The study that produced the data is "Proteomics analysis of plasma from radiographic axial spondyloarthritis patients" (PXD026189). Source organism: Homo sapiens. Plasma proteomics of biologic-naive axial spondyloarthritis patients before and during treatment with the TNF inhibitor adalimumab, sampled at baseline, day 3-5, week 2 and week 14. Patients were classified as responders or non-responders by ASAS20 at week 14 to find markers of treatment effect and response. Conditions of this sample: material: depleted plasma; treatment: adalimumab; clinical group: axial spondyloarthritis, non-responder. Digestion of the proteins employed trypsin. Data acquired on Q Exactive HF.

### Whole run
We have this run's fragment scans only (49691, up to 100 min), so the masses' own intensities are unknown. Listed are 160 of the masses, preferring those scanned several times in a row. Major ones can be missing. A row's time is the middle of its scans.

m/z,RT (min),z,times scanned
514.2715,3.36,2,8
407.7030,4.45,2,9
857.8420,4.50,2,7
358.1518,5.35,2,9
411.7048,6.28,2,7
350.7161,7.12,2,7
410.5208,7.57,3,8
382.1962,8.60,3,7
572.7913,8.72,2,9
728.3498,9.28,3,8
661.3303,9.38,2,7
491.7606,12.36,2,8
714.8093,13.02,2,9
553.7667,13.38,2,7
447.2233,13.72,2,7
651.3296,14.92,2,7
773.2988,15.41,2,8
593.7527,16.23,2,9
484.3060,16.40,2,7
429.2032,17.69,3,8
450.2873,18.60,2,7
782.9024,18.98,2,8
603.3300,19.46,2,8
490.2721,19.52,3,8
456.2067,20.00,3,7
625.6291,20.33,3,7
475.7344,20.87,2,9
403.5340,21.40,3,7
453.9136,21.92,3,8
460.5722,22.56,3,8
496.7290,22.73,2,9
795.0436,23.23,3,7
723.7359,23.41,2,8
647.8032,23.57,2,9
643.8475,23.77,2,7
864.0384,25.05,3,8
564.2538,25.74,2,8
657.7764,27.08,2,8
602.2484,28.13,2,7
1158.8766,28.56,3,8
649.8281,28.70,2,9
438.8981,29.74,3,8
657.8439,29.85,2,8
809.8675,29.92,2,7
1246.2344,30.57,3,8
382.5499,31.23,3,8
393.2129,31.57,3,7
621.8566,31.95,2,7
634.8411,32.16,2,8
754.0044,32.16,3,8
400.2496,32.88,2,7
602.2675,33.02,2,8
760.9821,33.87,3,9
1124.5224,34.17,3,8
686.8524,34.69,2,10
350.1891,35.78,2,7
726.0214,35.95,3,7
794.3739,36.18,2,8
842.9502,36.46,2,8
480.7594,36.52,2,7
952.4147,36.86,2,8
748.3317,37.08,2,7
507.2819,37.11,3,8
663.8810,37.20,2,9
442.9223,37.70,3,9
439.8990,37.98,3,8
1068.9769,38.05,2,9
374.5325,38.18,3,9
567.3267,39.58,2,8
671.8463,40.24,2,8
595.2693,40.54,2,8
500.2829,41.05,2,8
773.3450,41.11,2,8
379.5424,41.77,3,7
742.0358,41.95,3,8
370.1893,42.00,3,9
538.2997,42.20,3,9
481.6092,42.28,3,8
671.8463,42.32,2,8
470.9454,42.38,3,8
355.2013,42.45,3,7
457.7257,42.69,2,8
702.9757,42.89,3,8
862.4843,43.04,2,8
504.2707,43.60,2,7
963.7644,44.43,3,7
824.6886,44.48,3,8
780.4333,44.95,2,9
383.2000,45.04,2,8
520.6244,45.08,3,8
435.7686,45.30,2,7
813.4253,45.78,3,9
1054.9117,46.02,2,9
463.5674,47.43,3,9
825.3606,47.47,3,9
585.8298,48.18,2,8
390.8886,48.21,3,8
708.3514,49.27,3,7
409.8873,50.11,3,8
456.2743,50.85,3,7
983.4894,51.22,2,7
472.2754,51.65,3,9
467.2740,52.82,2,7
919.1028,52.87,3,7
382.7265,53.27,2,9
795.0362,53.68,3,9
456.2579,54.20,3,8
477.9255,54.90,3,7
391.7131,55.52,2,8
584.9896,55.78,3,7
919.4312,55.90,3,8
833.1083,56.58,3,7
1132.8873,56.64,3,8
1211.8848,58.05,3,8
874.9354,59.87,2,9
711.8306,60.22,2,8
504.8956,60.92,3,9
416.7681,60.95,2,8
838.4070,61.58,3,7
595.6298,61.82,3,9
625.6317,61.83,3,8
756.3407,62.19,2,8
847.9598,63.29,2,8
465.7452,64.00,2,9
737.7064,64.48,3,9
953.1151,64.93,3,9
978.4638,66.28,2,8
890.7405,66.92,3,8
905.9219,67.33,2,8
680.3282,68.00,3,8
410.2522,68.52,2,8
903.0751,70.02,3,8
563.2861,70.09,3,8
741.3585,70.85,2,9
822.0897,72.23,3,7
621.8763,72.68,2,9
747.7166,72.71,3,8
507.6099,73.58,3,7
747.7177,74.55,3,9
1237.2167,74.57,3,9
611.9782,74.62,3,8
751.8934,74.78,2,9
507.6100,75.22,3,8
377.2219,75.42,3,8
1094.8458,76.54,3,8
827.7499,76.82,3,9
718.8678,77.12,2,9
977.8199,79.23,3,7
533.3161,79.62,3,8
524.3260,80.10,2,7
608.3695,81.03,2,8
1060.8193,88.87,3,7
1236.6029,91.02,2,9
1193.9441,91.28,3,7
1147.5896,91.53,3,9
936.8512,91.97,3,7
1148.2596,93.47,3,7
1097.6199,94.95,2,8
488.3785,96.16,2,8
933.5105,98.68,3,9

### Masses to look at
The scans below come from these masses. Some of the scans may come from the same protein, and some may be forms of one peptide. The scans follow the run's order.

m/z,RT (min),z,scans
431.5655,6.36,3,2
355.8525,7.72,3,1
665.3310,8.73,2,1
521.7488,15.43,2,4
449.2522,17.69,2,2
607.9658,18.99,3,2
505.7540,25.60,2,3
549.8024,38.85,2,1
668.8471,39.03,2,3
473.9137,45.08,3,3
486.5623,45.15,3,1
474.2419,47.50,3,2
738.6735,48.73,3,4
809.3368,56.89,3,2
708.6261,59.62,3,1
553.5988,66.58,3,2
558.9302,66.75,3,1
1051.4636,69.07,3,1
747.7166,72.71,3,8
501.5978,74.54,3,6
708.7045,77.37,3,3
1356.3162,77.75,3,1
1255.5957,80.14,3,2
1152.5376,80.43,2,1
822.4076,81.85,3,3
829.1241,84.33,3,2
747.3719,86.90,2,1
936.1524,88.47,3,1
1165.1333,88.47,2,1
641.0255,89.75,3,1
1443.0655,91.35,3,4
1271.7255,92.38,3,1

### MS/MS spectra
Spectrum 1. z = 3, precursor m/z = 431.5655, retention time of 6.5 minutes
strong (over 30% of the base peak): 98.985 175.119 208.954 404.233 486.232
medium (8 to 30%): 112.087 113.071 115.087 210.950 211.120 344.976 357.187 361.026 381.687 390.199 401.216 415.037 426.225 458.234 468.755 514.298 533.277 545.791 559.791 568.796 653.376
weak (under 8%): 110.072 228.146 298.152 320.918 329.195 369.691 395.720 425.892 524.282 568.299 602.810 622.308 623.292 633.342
Interpreted peaks: y6^2 (404.233), b4 (486.232), y1 (175.119), y3 (401.216), a4 (458.234), y4 (514.298), b9^2 (559.791), b2-NH3 (211.120), y8^2 (533.277), b6-NH3^2 (381.687), b6^2 (390.199), b3 (357.187), Imm-R-NH3 (112.087), y7^2 (468.755), y5-NH3 (653.376), y6-NH3^2 (395.720), Imm-H (110.072), parent-NH3^3 (425.892), b5 (623.292), y9-NH3^2 (602.810), b2 (228.146), a3 (329.195)
Assignment: AREEHRIPER (firm, 99%)
Protein: Inter-alpha-trypsin inhibitor heavy chain H3 (ITIH3, Q06033)

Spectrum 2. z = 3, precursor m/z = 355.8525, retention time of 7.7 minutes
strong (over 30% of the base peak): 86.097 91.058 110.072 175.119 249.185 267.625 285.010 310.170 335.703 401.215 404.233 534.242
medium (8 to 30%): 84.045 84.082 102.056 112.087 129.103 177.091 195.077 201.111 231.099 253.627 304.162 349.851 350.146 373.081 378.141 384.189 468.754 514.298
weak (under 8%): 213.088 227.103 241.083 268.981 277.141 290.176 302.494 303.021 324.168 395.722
Against scan 1, this peptide measures about 227.14 Da lighter. The peaks in common include that scan's y1, y3, y4, y6^2 and y7^2.
Interpreted peaks: y3 (401.215), y1 (175.119), Imm-L/I (86.097), y6^2 (404.233), y5^2 (335.703), b4-H2O (534.242), b4-H2O^2 (267.625), Imm-H (110.072), b3-H2O (378.141), Imm-R-NH3 (112.087), Imm-E-H2O (84.045), y4 (514.298), a1 (102.056), a2 (231.099), parent-H2O^3 (349.851), y3^2 (201.111), y2 (304.162), y3-NH3 (384.189), y7^2 (468.754), b2-H2O (241.083), int. PE (227.103), y6-NH3^2 (395.722), b5-H2O^2 (324.168)
Assignment: EEHRIPER (firm, 99%)
Protein: Inter-alpha-trypsin inhibitor heavy chain H3 (ITIH3, Q06033)

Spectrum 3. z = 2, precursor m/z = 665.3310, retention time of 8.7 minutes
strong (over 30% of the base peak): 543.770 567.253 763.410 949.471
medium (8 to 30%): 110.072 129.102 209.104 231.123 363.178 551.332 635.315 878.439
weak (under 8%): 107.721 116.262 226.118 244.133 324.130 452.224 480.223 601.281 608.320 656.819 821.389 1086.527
Interpreted peaks: y6 (763.410), y9^2 (543.770), y8 (949.471), b5 (567.253), Imm-H (110.072), b3-H2O (363.178), y7 (878.439), y4 (551.332), int. HA (209.104), y1-H2O (129.102), int. HAD (324.130), parent-NH3^2 (656.819), b4 (452.224), y9 (1086.527), b2-H2O (226.118), b2 (244.133)
Assignment: DKHADPDFTRK (firm, 99%)
Protein: Inter-alpha-trypsin inhibitor heavy chain H2 (ITIH2, P19823)

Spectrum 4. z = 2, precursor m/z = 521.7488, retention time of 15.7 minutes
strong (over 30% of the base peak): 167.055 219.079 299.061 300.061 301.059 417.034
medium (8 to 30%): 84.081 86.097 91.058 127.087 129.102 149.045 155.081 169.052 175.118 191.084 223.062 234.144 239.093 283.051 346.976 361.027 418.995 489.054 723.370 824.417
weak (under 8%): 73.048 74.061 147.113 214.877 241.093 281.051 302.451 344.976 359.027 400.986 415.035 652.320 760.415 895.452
Interpreted peaks: b2 (219.079), a2 (191.084), b2-CH4SO (155.081), y1-H2O (129.102), y6 (723.370), y2 (234.144), Imm-K-NH3 (84.081), y7 (824.417), Imm-L/I (86.097), y1 (147.113), Imm-T (74.061), y8 (895.452), y7-CH4SO (760.415)
Assignment: M(ox)ATTM(ox)IQSK (firm, 99%)
Protein: Inter-alpha-trypsin inhibitor heavy chain H2 (ITIH2, P19823)

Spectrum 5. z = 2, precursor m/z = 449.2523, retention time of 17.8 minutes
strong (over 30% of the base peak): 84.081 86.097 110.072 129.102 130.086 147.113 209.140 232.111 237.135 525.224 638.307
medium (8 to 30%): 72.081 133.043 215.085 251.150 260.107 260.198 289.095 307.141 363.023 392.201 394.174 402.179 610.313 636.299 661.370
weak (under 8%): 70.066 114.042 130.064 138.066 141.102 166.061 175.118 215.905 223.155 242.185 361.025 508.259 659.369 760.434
Interpreted peaks: Imm-L/I (86.097), Imm-H (110.072), y1 (147.113), y1-H2O (129.102), a2 (209.140), b2 (237.135), int. VC(cam)-CO (232.111), y1-NH3 (130.086), b6 (638.307), Imm-K-NH3 (84.081), b5 (525.224), Imm-C(cam) (133.043), y6 (661.370), y2 (260.198), int. C(cam)GA (289.095), int. C(cam)GAL (402.179), Imm-V (72.081), a6 (610.313), int. VC(cam) (260.107), y7 (760.434), y2-H2O (242.185)
Assignment: HVC(cam)GALLK (firm, 99%)
Protein: Afamin (AFM, P43652)

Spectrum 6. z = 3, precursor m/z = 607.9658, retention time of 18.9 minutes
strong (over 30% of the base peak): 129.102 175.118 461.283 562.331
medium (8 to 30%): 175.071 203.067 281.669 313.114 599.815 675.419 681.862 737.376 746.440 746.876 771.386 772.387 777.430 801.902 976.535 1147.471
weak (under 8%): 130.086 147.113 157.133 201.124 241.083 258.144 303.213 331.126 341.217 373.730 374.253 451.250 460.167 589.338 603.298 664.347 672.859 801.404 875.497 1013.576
Interpreted peaks: y5 (562.331), y4 (461.283), y1 (175.118), y7 (746.440), y6 (675.419), y9 (976.535), a2 (175.071), b3-H2O (313.114), y12^2 (681.862), b2 (203.067), y13-H2O^2 (737.376), y5^2 (281.669), b10 (1147.471), y14-NH3^2 (801.902), y8 (875.497), b3 (331.126), b4 (460.167), y12-H2O^2 (672.859), y14-H2O^2 (801.404), y3 (374.253), y7^2 (373.730), int. EK (258.144), y2 (303.213)
Assignment: DSQEEEKTEALTSAKR (firm, 99%)
Protein: Gelsolin (GSN, P06396)

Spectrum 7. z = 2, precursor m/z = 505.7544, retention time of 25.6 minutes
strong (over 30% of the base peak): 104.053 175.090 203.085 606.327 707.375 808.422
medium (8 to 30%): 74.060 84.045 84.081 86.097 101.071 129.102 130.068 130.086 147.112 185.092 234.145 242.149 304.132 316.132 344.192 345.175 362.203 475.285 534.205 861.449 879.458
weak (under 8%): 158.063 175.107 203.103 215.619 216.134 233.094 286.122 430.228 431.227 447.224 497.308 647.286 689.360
Interpreted peaks: a2 (175.090), Imm-M (104.053), b2 (203.085), y7 (808.422), y6 (707.375), y5 (606.327), y4 (475.285), y1-H2O (129.102), y2 (234.145), y3 (362.203), y8 (879.458), y3-H2O (344.192), y3-NH3 (345.175), Imm-T (74.060), Imm-L/I (86.097), Imm-Q (101.071), Imm-Q-NH3 (84.045), y1 (147.112), int. IQ (242.149), int. TT-H2O (185.092), Imm-K-NH3 (84.081), y1-NH3 (130.086), b3 (304.132), y8-H2O (861.449), y8-H2O^2 (431.227), int. TT (203.103), int. TT-CO (175.107), y2-H2O (216.134), y6-H2O (689.360), b3-H2O (286.122), int. TM (233.094), int. TTMI (447.224)
Assignment: MATTMIQSK (firm, 99%)
Protein: Inter-alpha-trypsin inhibitor heavy chain H2 (ITIH2, P19823)

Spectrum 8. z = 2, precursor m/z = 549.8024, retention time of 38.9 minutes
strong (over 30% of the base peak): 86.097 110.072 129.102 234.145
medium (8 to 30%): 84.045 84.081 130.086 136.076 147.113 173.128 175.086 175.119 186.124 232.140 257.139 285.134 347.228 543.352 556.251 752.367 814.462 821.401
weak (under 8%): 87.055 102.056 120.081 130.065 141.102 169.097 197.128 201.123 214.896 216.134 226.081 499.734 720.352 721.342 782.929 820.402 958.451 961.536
Interpreted peaks: y1-H2O (129.102), Imm-H (110.072), Imm-L/I (86.097), y2 (234.145), b5 (556.251), Imm-K-NH3 (84.081), b2 (285.134), y1 (147.113), b7 (752.367), y5 (543.352), a2 (257.139), y8 (814.462), y3 (347.228), y1-NH3 (130.086), int. IS-CO (173.128), int. VP (197.128), y9 (961.536), Imm-F (120.081), int. IS (201.123), y2-H2O (216.134)
Assignment: HFDGVPVISK (firm, 99%)
Protein: Inter-alpha-trypsin inhibitor heavy chain H2 (ITIH2, P19823)

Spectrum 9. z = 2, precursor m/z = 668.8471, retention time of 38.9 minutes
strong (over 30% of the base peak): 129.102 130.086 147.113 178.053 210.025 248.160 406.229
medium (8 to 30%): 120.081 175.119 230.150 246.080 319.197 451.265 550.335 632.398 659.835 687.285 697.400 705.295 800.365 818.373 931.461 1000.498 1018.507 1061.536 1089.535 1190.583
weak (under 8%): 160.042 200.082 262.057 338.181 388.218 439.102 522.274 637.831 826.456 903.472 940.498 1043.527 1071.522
Interpreted peaks: y1-H2O (129.102), y2 (248.160), y1 (147.113), y4 (406.229), y1-NH3 (130.086), b7 (931.461), b9 (1089.535), b6 (818.373), b5 (705.295), y3 (319.197), y2-H2O (230.150), parent-H2O^2 (659.835), a9 (1061.536), y6 (632.398), b6-H2O (800.365), b5-H2O (687.285), b10 (1190.583), a7 (903.472), b9-H2O (1071.522), y4-H2O (388.218)
Assignment: TW(diox)RNDLISATK (good, 85%)
Protein: Inter-alpha-trypsin inhibitor heavy chain H2 (ITIH2, P19823)

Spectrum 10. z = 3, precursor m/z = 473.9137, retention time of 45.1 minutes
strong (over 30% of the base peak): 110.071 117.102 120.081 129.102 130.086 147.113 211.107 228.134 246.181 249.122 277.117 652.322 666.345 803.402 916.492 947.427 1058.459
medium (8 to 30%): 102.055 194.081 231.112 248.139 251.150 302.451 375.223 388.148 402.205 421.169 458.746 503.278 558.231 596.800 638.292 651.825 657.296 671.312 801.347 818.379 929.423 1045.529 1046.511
Interpreted peaks: y5 (666.345), y1 (147.113), y2 (246.181), y6 (803.402), b2 (228.134), y1-H2O (129.102), y1-NH3 (130.086), b2-NH3 (211.107), Imm-H (110.071), int. FE (277.117), Imm-F (120.081), y7 (916.492), y10-NH3^2 (652.322), int. FE-CO (249.122), y4 (503.278), y9^2 (596.800), y10-H2O^2 (651.825), y7^2 (458.746), int. HYQE (558.231), int. YQE (421.169), y6^2 (402.205), Imm-E (102.055), y3 (375.223), int. LH (251.150)
Assignment: VQFELHYQEVK (firm, 99%)
Protein: Inter-alpha-trypsin inhibitor heavy chain H2 (ITIH2, P19823)

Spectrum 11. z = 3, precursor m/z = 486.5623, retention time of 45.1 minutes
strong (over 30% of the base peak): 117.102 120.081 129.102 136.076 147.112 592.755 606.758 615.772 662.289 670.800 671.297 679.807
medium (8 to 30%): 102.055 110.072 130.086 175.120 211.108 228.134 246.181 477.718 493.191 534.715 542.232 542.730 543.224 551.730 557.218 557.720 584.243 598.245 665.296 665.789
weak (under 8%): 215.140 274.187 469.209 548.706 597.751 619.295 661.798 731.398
Compared with scan 10, the neutral mass is about 37.95 Da heavier. Shared peaks include scan 10's b2, y1 and y2. Shifted by that mass, divided by the ion's charge: scan 10's y7^2 to 477.718, y9^2 to 615.772.
Interpreted peaks: y9^2 (615.772), b9^2 (606.758), y10-NH3^2 (671.297), y10-H2O^2 (670.800), y1-H2O (129.102), y10^2 (679.807), Imm-F (120.081), Imm-Y (136.076), y1 (147.112), y2 (246.181), Imm-H (110.072), y1-NH3 (130.086), b2-NH3 (211.108), b2 (228.134), y7^2 (477.718), y8^2 isotope (542.730), y8^2 (542.232), b9-NH3^2 (598.245), Imm-E (102.055), b9-H2O^2 (597.751), y7-NH3^2 (469.209)
Assignment: VQFELHYQEVK, carrying a calcium ion in place of two protons (+37.947 Da) at an undetermined site (good, 90%)
Protein: Inter-alpha-trypsin inhibitor heavy chain H2 (ITIH2, P19823)

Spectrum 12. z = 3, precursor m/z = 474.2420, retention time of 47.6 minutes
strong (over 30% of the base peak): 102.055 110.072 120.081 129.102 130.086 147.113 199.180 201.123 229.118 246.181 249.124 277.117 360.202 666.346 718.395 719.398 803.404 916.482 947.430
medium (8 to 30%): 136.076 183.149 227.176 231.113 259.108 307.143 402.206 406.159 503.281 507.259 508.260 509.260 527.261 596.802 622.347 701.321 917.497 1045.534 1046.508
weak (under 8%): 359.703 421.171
Against scan 10, this peptide measures about 0.98 Da heavier. Recurring here: scan 10's y1, y2, y4, y5, y6, y6^2, y7 and y9^2. Moved by the same mass: that scan's b2 to 229.118.
Interpreted peaks: a2 (201.123), y1 (147.113), y5 (666.346), int. Q(deam)F-CO (249.124), y2 (246.181), Imm-F (120.081), y6 (803.404), int. Q(deam)F (277.117), b2 (229.118), y1-H2O (129.102), Imm-E (102.055), Imm-H (110.072), y7 (916.482), y1-NH3 (130.086), Imm-Y (136.076), y9^2 (596.802), y6^2 (402.206), y4 (503.281), int. FELH (527.261), y8 (1045.534), int. Q(deam)FE (406.159), int. YQE (421.171)
Assignment: VQ(deam)FELHYQEVK (firm, 98%)
Protein: Inter-alpha-trypsin inhibitor heavy chain H2 (ITIH2, P19823)

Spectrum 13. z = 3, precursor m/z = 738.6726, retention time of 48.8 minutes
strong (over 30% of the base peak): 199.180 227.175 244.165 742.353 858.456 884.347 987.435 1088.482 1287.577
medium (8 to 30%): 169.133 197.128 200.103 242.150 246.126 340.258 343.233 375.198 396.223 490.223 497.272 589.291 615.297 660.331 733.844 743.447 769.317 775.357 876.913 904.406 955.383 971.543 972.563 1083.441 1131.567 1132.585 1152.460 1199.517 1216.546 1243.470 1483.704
Interpreted peaks: y8 (858.456), y2 (244.165), b7 (884.347), b9 (1083.441), y9 (971.543), b8 (955.383), y10 (1131.567), b6 (769.317), y3 (343.233), b10 (1243.470)
Assignment: KC(cam)SYTEDAQC(cam)IDGTIEVPK (good, 90%)
Protein: Beta-2-glycoprotein 1 (APOH, P02749)

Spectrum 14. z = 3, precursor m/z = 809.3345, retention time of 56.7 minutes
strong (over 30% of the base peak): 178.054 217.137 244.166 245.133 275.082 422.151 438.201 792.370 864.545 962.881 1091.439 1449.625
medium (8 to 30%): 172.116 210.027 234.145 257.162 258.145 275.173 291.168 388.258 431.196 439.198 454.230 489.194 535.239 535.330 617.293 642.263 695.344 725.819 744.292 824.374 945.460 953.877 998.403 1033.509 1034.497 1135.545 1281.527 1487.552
Interpreted peaks: a2 (217.137), y17^2 (962.881), y13 (1449.625), b2 (245.133), y20^2 (1091.439), y3 (291.168), y18^2 (998.403), y5 (617.293), y17-H2O^2 (953.877), y4 (454.230), y9 (945.460), y2 (234.145), b4 (431.196)
Assignment: MLADAPPQDPSC(cam)C(cam)SGALYYGSK with a potassium ion in place of a proton (+37.956 Da) (unlocalised) (tentative, 40%)
Protein: Inter-alpha-trypsin inhibitor heavy chain H2 (ITIH2, P19823), if the peptide is right

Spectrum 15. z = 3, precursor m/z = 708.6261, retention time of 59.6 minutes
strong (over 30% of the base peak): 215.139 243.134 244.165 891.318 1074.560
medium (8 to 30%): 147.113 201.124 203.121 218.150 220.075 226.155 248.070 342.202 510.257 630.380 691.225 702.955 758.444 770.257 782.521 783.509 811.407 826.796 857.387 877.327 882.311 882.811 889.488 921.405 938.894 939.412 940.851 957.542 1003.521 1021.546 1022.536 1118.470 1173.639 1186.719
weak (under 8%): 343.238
Interpreted peaks: y2 (244.165), y1 (147.113), y2-H2O (226.155), a2 (220.075), int. IEV (342.202), b2 (248.070), parent-NH3^3 (702.955), y16^2 (938.894), y15^2 (857.387), y3 (343.238)
Assignment: C(cam)SYTEDAQC(cam)IDGTIEVPK + a potassium ion in place of a proton (+37.956 Da) (site open) (tentative, 40%)
Protein: Beta-2-glycoprotein 1 (APOH, P02749), if the peptide is right

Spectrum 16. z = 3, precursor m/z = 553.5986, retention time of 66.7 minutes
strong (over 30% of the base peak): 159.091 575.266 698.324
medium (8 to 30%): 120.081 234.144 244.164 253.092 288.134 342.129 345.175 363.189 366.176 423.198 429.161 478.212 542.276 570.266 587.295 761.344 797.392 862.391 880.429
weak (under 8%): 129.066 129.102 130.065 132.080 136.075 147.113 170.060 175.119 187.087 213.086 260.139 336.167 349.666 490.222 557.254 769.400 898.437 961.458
Interpreted peaks: y5 (575.266), Imm-W (159.091), b6 (698.324), y6 (761.344), b2 (253.092), b5 (570.266), y7 (862.391), Imm-F (120.081), b7 (797.392), b8-H2O (880.429), b3 (366.176), int. PDE (342.129), b4 (423.198), y3-H2O (345.175), y5^2 (288.134), y2 (234.144), y4 (478.212), int. PDES (429.161), y3 (363.189), y5-H2O (557.254), int. PD (213.086), y1-H2O (129.102), b8 (898.437), y1 (147.113), a7 (769.400), y8 (961.458), b6^2 (349.666)
Assignment: DHLGFQVTWPDESK (firm, 99%)
Protein: Carboxypeptidase N subunit 2 (CPN2, P22792)

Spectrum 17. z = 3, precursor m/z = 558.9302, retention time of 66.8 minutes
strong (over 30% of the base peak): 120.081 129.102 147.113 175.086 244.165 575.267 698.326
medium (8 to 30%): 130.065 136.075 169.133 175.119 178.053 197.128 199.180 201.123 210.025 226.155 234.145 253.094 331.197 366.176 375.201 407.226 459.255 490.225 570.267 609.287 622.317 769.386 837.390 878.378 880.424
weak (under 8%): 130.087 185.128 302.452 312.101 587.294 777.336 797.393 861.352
Compared with scan 16, the neutral mass is about 15.99 Da heavier. Recurring here: that scan's b2, b3, b5, b6, b7, y1, y2 and y5. Moved by the same mass: scan 16's y6 to 777.336.
Interpreted peaks: Imm-F (120.081), y5 (575.267), y1-H2O (129.102), b6 (698.326), y1 (147.113), b2 (253.094), b5 (570.267), b3 (366.176), int. VT (201.123), b8-H2O (880.424), int. FQV (375.201), y2 (234.145), b7 (797.393), y6 (777.336), y1-NH3 (130.087)
Assignment: DHLGFQVTW(ox)PDESK (good, 90%)
Protein: Carboxypeptidase N subunit 2 (CPN2, P22792)

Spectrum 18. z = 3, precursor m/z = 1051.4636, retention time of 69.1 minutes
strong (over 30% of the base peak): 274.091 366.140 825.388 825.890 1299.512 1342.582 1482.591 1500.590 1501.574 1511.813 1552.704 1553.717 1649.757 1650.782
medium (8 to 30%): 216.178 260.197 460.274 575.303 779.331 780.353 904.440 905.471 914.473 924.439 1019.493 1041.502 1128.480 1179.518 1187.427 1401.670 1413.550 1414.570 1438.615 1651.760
Interpreted peaks: y7 (825.388), y13 (1500.590), y13-H2O (1482.591)
Assignment: STVNEKPKYAEISSDEDNDSDEAFESSR with an M+3 precursor (speculative, 20%); else STVN(deam)EKPKYAEISSDEDNDSDEAFESSR with an M+2 precursor (speculative, 5%)
Protein: Nipped-B-like protein (NIPBL, Q6KC79), if the peptide is right

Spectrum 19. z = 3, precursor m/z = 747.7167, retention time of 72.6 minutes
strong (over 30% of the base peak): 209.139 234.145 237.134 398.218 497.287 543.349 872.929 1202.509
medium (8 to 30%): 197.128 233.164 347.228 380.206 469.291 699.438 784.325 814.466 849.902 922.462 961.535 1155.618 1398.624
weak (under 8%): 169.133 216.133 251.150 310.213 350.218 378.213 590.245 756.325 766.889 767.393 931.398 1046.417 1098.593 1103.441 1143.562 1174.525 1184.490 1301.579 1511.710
Compared with scan 8, the neutral mass is about 1142.54 Da heavier. The peaks in common include that scan's y2, y3, y5, y8 and y9.
Interpreted peaks: b3 (398.218), y5 (543.349), y16^2 (872.929), int. HV (237.134), b4 (497.287), y2 (234.145), int. HV-CO (209.139), y3 (347.228), y9 (961.535), a4 (469.291), y7 (699.438), a2 (233.164), int. VP (197.128), y8 (814.466), y17^2 (922.462), b3-H2O (380.206), b15^2 (849.902), y11 (1155.618), int. VP-CO (169.133), y2-H2O (216.133), int. LH (251.150), int. PVI (310.213), y10 (1098.593), y14^2 isotope (767.393), y14^2 (766.889), int. LHV (350.218), int. PDTFE (590.245)
Assignment: FLHVPDTFEGHFDGVPVISK (firm, 99%)
Protein: Inter-alpha-trypsin inhibitor heavy chain H2 (ITIH2, P19823)

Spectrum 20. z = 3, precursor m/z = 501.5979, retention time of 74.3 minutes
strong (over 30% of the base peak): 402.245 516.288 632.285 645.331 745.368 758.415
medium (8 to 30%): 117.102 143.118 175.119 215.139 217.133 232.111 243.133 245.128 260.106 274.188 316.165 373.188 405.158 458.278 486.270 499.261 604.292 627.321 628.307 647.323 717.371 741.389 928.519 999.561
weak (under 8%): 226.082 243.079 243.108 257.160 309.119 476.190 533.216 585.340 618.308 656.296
Interpreted peaks: y6 (645.331), y5 (516.288), b6 (632.285), y7 (758.415), b7 (745.368), y4 (402.245), b2 (260.106), int. PFAG (373.188), y6-NH3 (628.307), int. PF-CO (217.133), y1 (175.119), y10 (999.561), int. PFAGI (486.270), int. PF (245.128), int. PFA (316.165), y5-NH3 (499.261), int. LE (243.133), y6-H2O (627.321), a6 (604.292), y2 (274.188), int. LE-CO (215.139), y9 (928.519), a7 (717.371), y7-NH3 (741.389), a2 (232.111), int. C(cam)PF (405.158), y2-NH3 (257.160), int. NGA (243.108)
Assignment: VC(cam)PFAGILENGAVR (firm, 99%)
Protein: Beta-2-glycoprotein 1 (APOH, P02749)

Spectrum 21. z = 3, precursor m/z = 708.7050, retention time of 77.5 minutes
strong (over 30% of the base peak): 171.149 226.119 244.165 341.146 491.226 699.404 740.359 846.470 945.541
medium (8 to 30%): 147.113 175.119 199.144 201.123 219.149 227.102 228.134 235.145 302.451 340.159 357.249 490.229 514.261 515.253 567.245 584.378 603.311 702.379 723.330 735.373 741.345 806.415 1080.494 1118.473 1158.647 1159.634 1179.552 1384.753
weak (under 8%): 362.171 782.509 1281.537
Interpreted peaks: y7 (846.470), y2 (244.165), y8 (945.541), a2 (171.149), int. PQ (226.119), int. PQN(deam) (341.146), b7 (740.359), y6 (699.404), int. FDVQ (490.229), y5 (584.378), b2 (199.144), b7-NH3 (723.330), b5 (514.261), y3 (357.249), b10 (1080.494), y1 (147.113), int. VQ (228.134), int. PQ(deam) (227.102), y10 (1159.634), b11 (1179.552), y12 (1384.753), int. VFD (362.171)
Assignment: VVNNSPQ(deam)PQN(deam)VVFDVQIPK (speculative, 35%); else VVNN(deam)SPQPQN(deam)VVFDVQIPK (speculative, 15%); else VVNNSPQ(deam)PQ(deam)NVVFDVQIPK (speculative, 15%); else VVN(deam)NSPQPQN(deam)VVFDVQIPK (speculative, 15%)
Protein: Inter-alpha-trypsin inhibitor heavy chain H2 (ITIH2, P19823), if the peptide is right

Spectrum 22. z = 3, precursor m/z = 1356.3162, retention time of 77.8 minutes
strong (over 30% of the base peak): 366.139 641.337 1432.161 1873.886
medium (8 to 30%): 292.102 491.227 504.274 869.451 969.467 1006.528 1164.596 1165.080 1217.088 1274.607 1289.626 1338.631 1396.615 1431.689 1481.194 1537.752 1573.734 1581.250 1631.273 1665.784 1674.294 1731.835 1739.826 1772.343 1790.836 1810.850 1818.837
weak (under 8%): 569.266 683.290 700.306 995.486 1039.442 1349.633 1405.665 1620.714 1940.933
Interpreted peaks: y6 (641.337), b36^2 (1873.886), y26^2 (1431.689), y11 (1289.626), y29^2 (1581.250), y31^2 (1674.294), y27^2 (1481.194), y34^2 (1818.837), y22^2 (1217.088), y32^2 (1739.826), y24^2 (1338.631), y5 (504.274), y31-NH3^2 (1665.784), y8 (869.451), y28^2 (1537.752), b34-H2O^2 (1772.343), y18^2 (995.486), y14 (1620.714), parent-H2O^3 (1349.633), b7-H2O (569.266), b8-H2O (700.306)
Assignment: VSNGAGTMSVSLVADENPFAQGALKSEDC(cam)FILDHGKDGK with an M+2 precursor (good, 90%)
Protein: Gelsolin (GSN, P06396)

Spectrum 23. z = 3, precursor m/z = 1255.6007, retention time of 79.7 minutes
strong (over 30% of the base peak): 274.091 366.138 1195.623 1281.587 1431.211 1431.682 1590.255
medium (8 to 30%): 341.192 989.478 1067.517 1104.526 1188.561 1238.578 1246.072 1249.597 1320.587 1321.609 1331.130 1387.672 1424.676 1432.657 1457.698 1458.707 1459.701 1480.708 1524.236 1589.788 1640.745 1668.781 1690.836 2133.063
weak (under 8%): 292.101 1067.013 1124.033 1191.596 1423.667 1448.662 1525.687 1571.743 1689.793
Interpreted peaks: y26^2 (1431.211), y23^2 (1281.587), b31-NH3^2 (1590.255), y3 (341.192), y28^2 (1524.236), y31^2 (1668.781), b27^2 (1331.130), y11 (1320.587), y22^2 (1246.072), y21^2 (1188.561), y27^2 (1480.708), y8 (989.478), b12 (1104.526), y19^2 isotope (1067.517), parent-H2O^3 (1249.597), y25^2 (1387.672), y19 (2133.063), y15 (1689.793), y12 (1448.662), y20^2 (1124.033), y19^2 (1067.013)
Assignment: VSNGAGTMSVSLVADENPFAQGALKSEDC(cam)FILDHGK (firm, 99%)
Protein: Gelsolin (GSN, P06396)

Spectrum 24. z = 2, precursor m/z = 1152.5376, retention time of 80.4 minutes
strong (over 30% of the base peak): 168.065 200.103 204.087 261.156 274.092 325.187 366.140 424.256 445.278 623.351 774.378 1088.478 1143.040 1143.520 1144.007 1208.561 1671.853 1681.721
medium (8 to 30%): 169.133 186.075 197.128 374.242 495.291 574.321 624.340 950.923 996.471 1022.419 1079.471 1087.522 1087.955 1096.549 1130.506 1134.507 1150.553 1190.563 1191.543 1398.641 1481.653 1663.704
Interpreted peaks: int. QPV (325.187), y7-H2O (774.378), int. PVQV (424.256), y11 (1208.561), b2 (200.103), y3 (261.156), y5 (445.278), b6 (623.351), y16 (1681.721), y11-H2O (1190.563), int. PVQVAE (624.340), int. PVQVA (495.291), y6 (574.321), y14 (1481.653), y4 (374.242), y9 (996.471), y11-NH3 (1191.543), y16-H2O (1663.704)
Assignment: AQPVQVAEGSEPDGFW(diox)EALGGK (tentative, 40%)
Protein: Gelsolin (GSN, P06396), if the peptide is right

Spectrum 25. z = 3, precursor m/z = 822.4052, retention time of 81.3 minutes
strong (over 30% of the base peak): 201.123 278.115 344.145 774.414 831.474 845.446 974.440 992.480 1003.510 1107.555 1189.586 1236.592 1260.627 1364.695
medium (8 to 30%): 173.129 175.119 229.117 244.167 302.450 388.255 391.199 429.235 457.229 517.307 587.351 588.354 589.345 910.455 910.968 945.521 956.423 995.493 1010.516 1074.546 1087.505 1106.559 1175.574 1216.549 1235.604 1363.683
Interpreted peaks: y8 (831.474), y12 (1260.627), y11 (1189.586), y6 isotope (588.354), y9 (945.521), y6 (587.351), y4 (388.255), b12-H2O (1087.505)
Assignment: VSN(deam)GAGTMSVSLVADENPFAQGALK with an M+1 precursor (fair, 70%)
Protein: Gelsolin (GSN, P06396), if the peptide is right

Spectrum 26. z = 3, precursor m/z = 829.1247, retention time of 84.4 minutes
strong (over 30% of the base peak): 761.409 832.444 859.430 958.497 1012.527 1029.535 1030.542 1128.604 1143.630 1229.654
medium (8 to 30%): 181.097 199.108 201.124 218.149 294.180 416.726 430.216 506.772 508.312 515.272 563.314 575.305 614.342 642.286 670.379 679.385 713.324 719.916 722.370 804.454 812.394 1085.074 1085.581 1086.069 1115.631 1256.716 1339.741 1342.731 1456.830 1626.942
Interpreted peaks: b7 (832.444), b9 (1030.542), y9 (1029.535), y11 (1229.654), y7 (859.430), y8 (958.497), b10 (1143.630), b9-H2O (1012.527), y10 (1128.604), b6 (761.409), y6 (722.370), b5 (614.342), b10-H2O^2 (563.314), y12 (1342.731), b19^2 isotope (1085.581), b12-H2O^2 (670.379), y2 (218.149), b11 (1256.716), int. PT-H2O (181.097), b15 (1626.942), b4 (515.272), b7^2 (416.726), b19^2 (1085.074), b9-H2O^2 (506.772), y5 (575.305), b13-H2O^2 (719.916), b12-H2O (1339.741), y7^2 (430.216), a10 (1115.631), b12^2 (679.385), a7 (804.454), b13 (1456.830), int. PT (199.108), y2-NH3 (201.124)
Assignment: RNPFVFAPTLLTVAVHFEEVAK (firm, 99%)
Protein: Afamin (AFM, P43652)

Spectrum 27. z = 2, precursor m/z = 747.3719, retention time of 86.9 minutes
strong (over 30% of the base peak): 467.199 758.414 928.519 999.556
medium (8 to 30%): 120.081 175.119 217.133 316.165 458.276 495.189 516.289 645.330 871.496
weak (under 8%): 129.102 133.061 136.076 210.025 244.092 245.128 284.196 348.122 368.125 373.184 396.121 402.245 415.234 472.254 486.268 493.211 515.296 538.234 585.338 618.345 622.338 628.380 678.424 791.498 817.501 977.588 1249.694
Against scan 20, this peptide measures about 9.04 Da lighter. Recurring here: that scan's y1, y4, y5, y6, y7, y9 and y10.
Interpreted peaks: y9 (928.519), y7 (758.414), y10 (999.556), int. PF-CO (217.133), y6 (645.330), y5 (516.289), y8 (871.496), Imm-F (120.081), int. PFA (316.165), y1 (175.119), b4 (495.189), int. C(triox)PF (396.121), int. PF (245.128), b3 (348.122), y12^2 (622.338), int. PFAGI (486.268), int. GIL (284.196), y4 (402.245), int. EN (244.092), int. PFAG (373.184)
Assignment: VC(triox)PFAGILENGAVR (good, 90%)
Protein: Beta-2-glycoprotein 1 (APOH, P02749)

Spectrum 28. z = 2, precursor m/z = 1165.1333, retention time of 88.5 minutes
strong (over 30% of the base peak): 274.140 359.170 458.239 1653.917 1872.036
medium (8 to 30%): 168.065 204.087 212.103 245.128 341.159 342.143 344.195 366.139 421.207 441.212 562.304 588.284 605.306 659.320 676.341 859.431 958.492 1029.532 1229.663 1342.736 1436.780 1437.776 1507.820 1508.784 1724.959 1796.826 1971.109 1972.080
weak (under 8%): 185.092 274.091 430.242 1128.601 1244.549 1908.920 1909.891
Against scan 26, this peptide measures about 156.10 Da lighter. Shared peaks include scan 26's y7, y8, y9, y10, y11 and y12. Shifted by that mass: that scan's b4 to 359.170 (b3 here), b5 to 458.239 (b4 here), b6 to 605.306 (b5 here), b7 to 676.341 (b6 here).
Interpreted peaks: y15 (1653.917), b3 (359.170), y17 (1872.036), b4 (458.239), b6-NH3 (659.320), b6 (676.341), y16 (1724.959), y7 (859.431), b5 (605.306), b5-NH3 (588.284), b2 (212.103), b3-NH3 (342.143), y9 (1029.532), int. PF (245.128), y11 (1229.663), b3-H2O (341.159), b4-NH3 (441.212), int. PFV (344.195), y12 (1342.736), y18 (1971.109), int. PFVFA (562.304), y8 (958.492), a4 (430.242), y10 (1128.601)
Assignment: NPFVFAPTLLTVAVHFEEVAK (firm, 99%)
Protein: Afamin (AFM, P43652)
Another precursor seems to contribute: GHIYQGSEADSVFSGFLIFPSA [z=2] - y3 (274.140), y4 (421.207), b12 (1244.549), b18 (1908.920)

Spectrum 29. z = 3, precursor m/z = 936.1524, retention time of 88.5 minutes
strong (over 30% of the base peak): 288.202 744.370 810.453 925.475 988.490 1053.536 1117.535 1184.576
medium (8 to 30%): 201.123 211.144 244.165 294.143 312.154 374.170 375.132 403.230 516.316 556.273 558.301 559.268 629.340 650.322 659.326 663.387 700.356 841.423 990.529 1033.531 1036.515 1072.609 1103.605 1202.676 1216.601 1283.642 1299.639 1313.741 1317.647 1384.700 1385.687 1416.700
Interpreted peaks: y2 (288.202), y17^2 (1053.536), b12-H2O^2 (650.322), b12-H2O (1299.639), y3 (403.230), b12^2 (659.326), b12 (1317.647), b13 (1416.700)
Assignment: GRAGEGLGRNWYVTPEITITDNDLR with an M+3 precursor (tentative, 50%); else GRAGEGLGRNWYVTPEITITDN(deam)DLR with an M+2 precursor (speculative, 10%)
Protein: Apical junction component 1 homolog (AJM1, C9J069), if the peptide is right

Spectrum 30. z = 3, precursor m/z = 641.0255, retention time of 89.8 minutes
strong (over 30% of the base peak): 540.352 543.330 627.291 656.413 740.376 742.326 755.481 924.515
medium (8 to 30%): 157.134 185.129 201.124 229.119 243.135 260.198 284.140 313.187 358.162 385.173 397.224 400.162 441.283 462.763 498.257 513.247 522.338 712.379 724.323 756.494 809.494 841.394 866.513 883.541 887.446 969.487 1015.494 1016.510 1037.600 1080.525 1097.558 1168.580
Interpreted peaks: b13-NH3^2 (740.376), b8 (924.515), y12^2 (712.379)
Assignment: LVPWVDTIKESDIIYK with an M+2 precursor (speculative, 35%)
Protein: Nipped-B-like protein (NIPBL, Q6KC79), if the peptide is right

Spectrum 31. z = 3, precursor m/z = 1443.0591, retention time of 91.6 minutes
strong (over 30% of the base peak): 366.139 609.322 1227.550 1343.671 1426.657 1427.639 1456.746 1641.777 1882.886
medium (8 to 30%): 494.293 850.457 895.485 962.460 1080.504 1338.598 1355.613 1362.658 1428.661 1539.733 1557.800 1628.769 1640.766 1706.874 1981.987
Interpreted peaks: y12 (1426.657), y14 isotope (1641.777), y5 (609.322), y16 (1882.886), b13 (1456.746), b12 (1343.671), y10 (1227.550), y14 (1640.766), y11 (1355.613), y9 (1080.504), y13 (1539.733), b14 (1557.800), y7 (850.457), y11-NH3 (1338.598), y17 (1981.987), y4 (494.293)
Assignment: FDPAKLDQIESVITATSAN(deam)TQLVLETLAQM(ox)DDLQDFLSK with an M+1 precursor (fair, 75%); else FDPAKLDQIESVITATSANTQ(deam)LVLETLAQM(ox)DDLQDFLSK with an M+1 precursor (speculative, 15%)
Protein: Inter-alpha-trypsin inhibitor heavy chain H2 (ITIH2, P19823)

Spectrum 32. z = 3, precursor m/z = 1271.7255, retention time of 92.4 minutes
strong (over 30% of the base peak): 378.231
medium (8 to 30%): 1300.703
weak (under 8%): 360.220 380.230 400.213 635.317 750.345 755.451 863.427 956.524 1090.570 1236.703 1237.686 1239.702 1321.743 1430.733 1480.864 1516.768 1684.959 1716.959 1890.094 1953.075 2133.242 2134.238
Interpreted peaks: none
Assignment: no peptide assigned

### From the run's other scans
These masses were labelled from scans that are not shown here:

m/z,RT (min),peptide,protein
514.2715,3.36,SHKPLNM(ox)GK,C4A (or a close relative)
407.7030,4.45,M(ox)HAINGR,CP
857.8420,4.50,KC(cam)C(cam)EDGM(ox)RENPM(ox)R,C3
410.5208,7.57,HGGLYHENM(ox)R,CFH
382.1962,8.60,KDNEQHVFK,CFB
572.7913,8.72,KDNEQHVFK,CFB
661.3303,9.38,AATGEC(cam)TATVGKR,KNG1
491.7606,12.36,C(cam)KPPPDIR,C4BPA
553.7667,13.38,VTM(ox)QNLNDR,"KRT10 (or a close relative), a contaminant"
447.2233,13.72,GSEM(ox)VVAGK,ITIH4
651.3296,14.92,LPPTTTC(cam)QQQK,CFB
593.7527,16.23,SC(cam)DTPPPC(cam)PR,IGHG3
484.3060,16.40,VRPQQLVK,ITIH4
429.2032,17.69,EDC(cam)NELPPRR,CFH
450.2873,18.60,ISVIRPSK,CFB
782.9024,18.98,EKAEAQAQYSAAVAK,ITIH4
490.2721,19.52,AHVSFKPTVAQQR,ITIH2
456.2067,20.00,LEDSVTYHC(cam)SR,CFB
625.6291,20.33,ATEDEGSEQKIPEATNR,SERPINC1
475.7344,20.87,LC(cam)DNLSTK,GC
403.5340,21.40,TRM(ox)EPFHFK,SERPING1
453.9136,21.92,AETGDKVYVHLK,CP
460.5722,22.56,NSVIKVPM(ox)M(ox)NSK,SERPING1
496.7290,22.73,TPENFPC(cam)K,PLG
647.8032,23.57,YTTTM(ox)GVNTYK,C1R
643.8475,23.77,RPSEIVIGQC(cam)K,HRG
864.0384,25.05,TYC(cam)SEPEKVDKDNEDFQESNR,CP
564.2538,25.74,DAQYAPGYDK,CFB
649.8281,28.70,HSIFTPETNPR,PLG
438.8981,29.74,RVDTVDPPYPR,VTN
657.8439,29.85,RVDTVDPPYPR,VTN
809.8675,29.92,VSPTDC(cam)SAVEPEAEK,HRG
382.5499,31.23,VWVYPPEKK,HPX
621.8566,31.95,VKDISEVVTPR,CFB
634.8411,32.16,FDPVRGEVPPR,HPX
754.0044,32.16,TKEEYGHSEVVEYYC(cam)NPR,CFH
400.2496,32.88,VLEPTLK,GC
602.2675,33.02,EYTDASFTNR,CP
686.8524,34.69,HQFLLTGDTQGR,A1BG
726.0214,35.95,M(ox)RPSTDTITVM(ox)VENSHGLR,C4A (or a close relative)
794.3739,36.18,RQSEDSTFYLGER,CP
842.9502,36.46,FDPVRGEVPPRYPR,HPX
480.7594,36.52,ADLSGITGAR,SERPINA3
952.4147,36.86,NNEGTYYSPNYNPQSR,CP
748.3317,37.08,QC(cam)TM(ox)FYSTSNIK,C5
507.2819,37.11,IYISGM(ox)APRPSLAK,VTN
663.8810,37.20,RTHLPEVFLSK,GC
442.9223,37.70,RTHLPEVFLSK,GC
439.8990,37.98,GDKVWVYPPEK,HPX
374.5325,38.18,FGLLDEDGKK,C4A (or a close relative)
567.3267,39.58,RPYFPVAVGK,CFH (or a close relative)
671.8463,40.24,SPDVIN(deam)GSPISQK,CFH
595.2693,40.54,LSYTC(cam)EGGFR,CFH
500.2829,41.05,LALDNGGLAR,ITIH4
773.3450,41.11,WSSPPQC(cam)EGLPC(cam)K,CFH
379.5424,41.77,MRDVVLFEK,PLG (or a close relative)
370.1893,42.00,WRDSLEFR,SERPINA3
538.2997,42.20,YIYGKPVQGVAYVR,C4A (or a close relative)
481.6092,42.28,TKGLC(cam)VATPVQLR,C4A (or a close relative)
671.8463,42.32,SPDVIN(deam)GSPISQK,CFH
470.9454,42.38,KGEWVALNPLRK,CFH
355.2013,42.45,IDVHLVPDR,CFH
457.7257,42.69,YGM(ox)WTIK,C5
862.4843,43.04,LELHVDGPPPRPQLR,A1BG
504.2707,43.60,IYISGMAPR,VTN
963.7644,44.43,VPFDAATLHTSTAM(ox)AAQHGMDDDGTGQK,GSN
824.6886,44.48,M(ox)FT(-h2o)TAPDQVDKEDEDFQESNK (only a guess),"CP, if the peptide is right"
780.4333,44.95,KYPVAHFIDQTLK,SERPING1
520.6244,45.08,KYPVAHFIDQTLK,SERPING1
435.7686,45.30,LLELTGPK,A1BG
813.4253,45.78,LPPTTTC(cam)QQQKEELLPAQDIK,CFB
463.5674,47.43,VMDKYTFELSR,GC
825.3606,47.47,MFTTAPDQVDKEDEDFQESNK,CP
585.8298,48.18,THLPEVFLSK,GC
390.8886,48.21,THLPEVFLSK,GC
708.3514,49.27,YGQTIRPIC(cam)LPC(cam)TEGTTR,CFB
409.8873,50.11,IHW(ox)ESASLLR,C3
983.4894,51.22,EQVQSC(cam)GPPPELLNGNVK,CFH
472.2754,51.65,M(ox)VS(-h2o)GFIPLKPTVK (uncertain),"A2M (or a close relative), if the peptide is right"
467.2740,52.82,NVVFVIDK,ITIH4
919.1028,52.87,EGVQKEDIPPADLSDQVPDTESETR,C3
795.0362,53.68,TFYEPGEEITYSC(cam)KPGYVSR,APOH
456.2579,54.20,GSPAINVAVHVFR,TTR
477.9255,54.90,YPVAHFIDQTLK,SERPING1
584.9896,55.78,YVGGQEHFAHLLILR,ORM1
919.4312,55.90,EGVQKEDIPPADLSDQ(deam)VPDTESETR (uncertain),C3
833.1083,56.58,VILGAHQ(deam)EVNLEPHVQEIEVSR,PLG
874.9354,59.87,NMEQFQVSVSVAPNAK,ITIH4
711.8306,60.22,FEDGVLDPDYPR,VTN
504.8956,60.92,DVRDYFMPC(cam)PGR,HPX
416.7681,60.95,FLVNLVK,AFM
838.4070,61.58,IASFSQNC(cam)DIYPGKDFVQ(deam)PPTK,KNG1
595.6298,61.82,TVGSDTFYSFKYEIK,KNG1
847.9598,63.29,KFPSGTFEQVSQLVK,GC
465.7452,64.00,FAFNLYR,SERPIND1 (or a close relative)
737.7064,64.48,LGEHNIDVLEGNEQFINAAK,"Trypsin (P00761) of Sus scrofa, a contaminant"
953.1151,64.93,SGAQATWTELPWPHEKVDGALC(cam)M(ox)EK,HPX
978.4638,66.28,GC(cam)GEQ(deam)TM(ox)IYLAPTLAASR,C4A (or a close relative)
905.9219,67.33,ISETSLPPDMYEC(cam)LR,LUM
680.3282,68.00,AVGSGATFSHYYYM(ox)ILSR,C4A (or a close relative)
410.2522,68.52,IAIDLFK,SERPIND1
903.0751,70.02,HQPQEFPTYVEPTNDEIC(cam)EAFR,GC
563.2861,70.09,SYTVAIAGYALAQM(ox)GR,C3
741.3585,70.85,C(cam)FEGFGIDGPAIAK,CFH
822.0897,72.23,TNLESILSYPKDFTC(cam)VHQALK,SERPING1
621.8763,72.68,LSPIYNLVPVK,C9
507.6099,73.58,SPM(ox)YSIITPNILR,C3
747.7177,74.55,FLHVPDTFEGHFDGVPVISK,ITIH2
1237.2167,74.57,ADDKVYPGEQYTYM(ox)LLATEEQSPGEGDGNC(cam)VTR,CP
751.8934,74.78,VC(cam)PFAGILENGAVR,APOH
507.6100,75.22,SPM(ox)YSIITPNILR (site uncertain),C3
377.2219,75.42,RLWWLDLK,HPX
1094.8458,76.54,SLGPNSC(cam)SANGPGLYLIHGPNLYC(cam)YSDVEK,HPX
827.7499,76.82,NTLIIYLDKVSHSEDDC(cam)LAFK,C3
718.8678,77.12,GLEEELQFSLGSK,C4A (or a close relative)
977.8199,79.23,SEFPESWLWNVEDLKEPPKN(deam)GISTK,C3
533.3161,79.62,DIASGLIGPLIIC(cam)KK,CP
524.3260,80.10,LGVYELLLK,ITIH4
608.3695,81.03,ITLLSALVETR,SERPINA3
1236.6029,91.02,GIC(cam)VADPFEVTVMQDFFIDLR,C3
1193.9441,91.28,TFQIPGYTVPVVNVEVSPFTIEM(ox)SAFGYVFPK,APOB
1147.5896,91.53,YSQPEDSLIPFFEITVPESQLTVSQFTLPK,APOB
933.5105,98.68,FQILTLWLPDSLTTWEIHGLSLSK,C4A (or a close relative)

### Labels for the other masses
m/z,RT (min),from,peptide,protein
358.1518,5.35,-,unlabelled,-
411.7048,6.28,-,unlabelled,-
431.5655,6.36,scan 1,AREEHRIPER,ITIH3
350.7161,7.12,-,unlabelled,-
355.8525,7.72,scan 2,EEHRIPER,ITIH3
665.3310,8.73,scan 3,DKHADPDFTRK,ITIH2
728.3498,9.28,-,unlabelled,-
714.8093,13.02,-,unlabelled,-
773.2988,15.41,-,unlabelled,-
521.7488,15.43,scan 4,M(ox)ATTM(ox)IQSK,ITIH2
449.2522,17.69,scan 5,HVC(cam)GALLK,AFM
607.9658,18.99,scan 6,DSQEEEKTEALTSAKR,GSN
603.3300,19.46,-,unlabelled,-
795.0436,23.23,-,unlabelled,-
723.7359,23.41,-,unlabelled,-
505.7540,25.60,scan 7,MATTMIQSK,ITIH2
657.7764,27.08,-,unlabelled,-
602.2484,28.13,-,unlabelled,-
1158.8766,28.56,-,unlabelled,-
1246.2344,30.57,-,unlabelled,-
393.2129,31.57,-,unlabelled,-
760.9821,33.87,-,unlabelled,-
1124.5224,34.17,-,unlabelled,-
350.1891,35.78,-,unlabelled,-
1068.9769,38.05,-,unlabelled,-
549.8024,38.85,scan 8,HFDGVPVISK,ITIH2
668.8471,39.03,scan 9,TW(diox)RNDLISATK,ITIH2
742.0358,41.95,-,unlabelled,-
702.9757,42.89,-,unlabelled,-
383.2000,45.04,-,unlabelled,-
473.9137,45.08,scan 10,VQFELHYQEVK,ITIH2
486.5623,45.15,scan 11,"VQFELHYQEVK and a calcium ion in place of two protons (+37.947 Da), position not fixed by the fragments",ITIH2
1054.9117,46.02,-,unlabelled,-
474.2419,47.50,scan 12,VQ(deam)FELHYQEVK,ITIH2
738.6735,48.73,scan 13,KC(cam)SYTEDAQC(cam)IDGTIEVPK,APOH
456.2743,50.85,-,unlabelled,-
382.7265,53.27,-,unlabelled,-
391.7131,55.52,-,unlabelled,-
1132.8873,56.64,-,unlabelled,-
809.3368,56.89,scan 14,"MLADAPPQDPSC(cam)C(cam)SGALYYGSK and a potassium ion in place of a proton (+37.956 Da), position not fixed by the fragments (only a guess)","ITIH2, if the peptide is right"
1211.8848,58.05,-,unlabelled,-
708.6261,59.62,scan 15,C(cam)SYTEDAQC(cam)IDGTIEVPK with a potassium ion in place of a proton (+37.956 Da); the site is not settled (only a guess),"APOH, if the peptide is right"
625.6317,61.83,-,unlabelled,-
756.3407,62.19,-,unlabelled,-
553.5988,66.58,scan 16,DHLGFQVTWPDESK,CPN2
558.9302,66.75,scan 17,DHLGFQVTW(ox)PDESK,CPN2
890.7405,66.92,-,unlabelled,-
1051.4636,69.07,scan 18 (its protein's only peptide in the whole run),STVNEKPKYAEISSDEDNDSDEAFESSR with an M+3 precursor (only a guess),"NIPBL, if the peptide is right (rests on one peptide)"
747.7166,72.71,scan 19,FLHVPDTFEGHFDGVPVISK,ITIH2
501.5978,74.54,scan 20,VC(cam)PFAGILENGAVR,APOH
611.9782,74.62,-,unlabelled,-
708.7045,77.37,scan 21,VVNNSPQ(deam)PQN(deam)VVFDVQIPK (only a guess),"ITIH2, if the peptide is right"
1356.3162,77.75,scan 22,VSNGAGTMSVSLVADENPFAQGALKSEDC(cam)FILDHGKDGK with an M+2 precursor,GSN
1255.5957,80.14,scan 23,VSNGAGTMSVSLVADENPFAQGALKSEDC(cam)FILDHGK,GSN
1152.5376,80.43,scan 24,AQPVQVAEGSEPDGFW(diox)EALGGK (only a guess),"GSN, if the peptide is right"
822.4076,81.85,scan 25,VSN(deam)GAGTMSVSLVADENPFAQGALK with an M+1 precursor (uncertain),"GSN, if the peptide is right"
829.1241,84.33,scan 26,RNPFVFAPTLLTVAVHFEEVAK,AFM
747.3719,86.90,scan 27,VC(triox)PFAGILENGAVR,APOH
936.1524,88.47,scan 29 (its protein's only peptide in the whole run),GRAGEGLGRNWYVTPEITITDNDLR with an M+3 precursor (uncertain),"AJM1, if the peptide is right (rests on one peptide)"
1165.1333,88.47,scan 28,NPFVFAPTLLTVAVHFEEVAK,AFM
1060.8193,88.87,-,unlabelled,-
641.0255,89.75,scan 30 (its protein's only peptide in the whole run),LVPWVDTIKESDIIYK with an M+2 precursor (only a guess),"NIPBL, if the peptide is right (rests on one peptide)"
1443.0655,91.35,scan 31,FDPAKLDQIESVITATSAN(deam)TQLVLETLAQM(ox)DDLQDFLSK with an M+1 precursor (uncertain),ITIH2
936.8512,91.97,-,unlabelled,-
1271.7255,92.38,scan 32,unlabelled,-
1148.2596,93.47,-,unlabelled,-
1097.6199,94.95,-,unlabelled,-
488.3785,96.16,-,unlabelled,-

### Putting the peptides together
- Scans 1 and 2: 2 peptides of Inter-alpha-trypsin inhibitor heavy chain H3 (ITIH3, Q06033). These scans cover residues 376-385 of its 890 residues.
- Scans 3, 4, 7, 8, 9, 10, 11, 12, 19 and 31: 7 peptides of Inter-alpha-trypsin inhibitor heavy chain H2 (ITIH2, P19823). These scans cover residues 85-93, 177-187, 223-242, 357-367 and 533-582 of its 946 residues. Scans 14 and 21 may belong here too.
- Scans 5, 26 and 28: 3 peptides of Afamin (AFM, P43652). These scans cover residues 169-190 and 222-229 of its 599 residues.
- Scans 6, 22 and 23: 3 peptides of Gelsolin (GSN, P06396). These scans cover residues 303-341 and 714-729 of its 782 residues. Scans 24 and 25 may belong here too.
- Scans 13, 20 and 27: 2 peptides of Beta-2-glycoprotein 1 (APOH, P02749). These scans cover residues 83-96 and 306-324 of its 345 residues. Scan 15 may belong here too.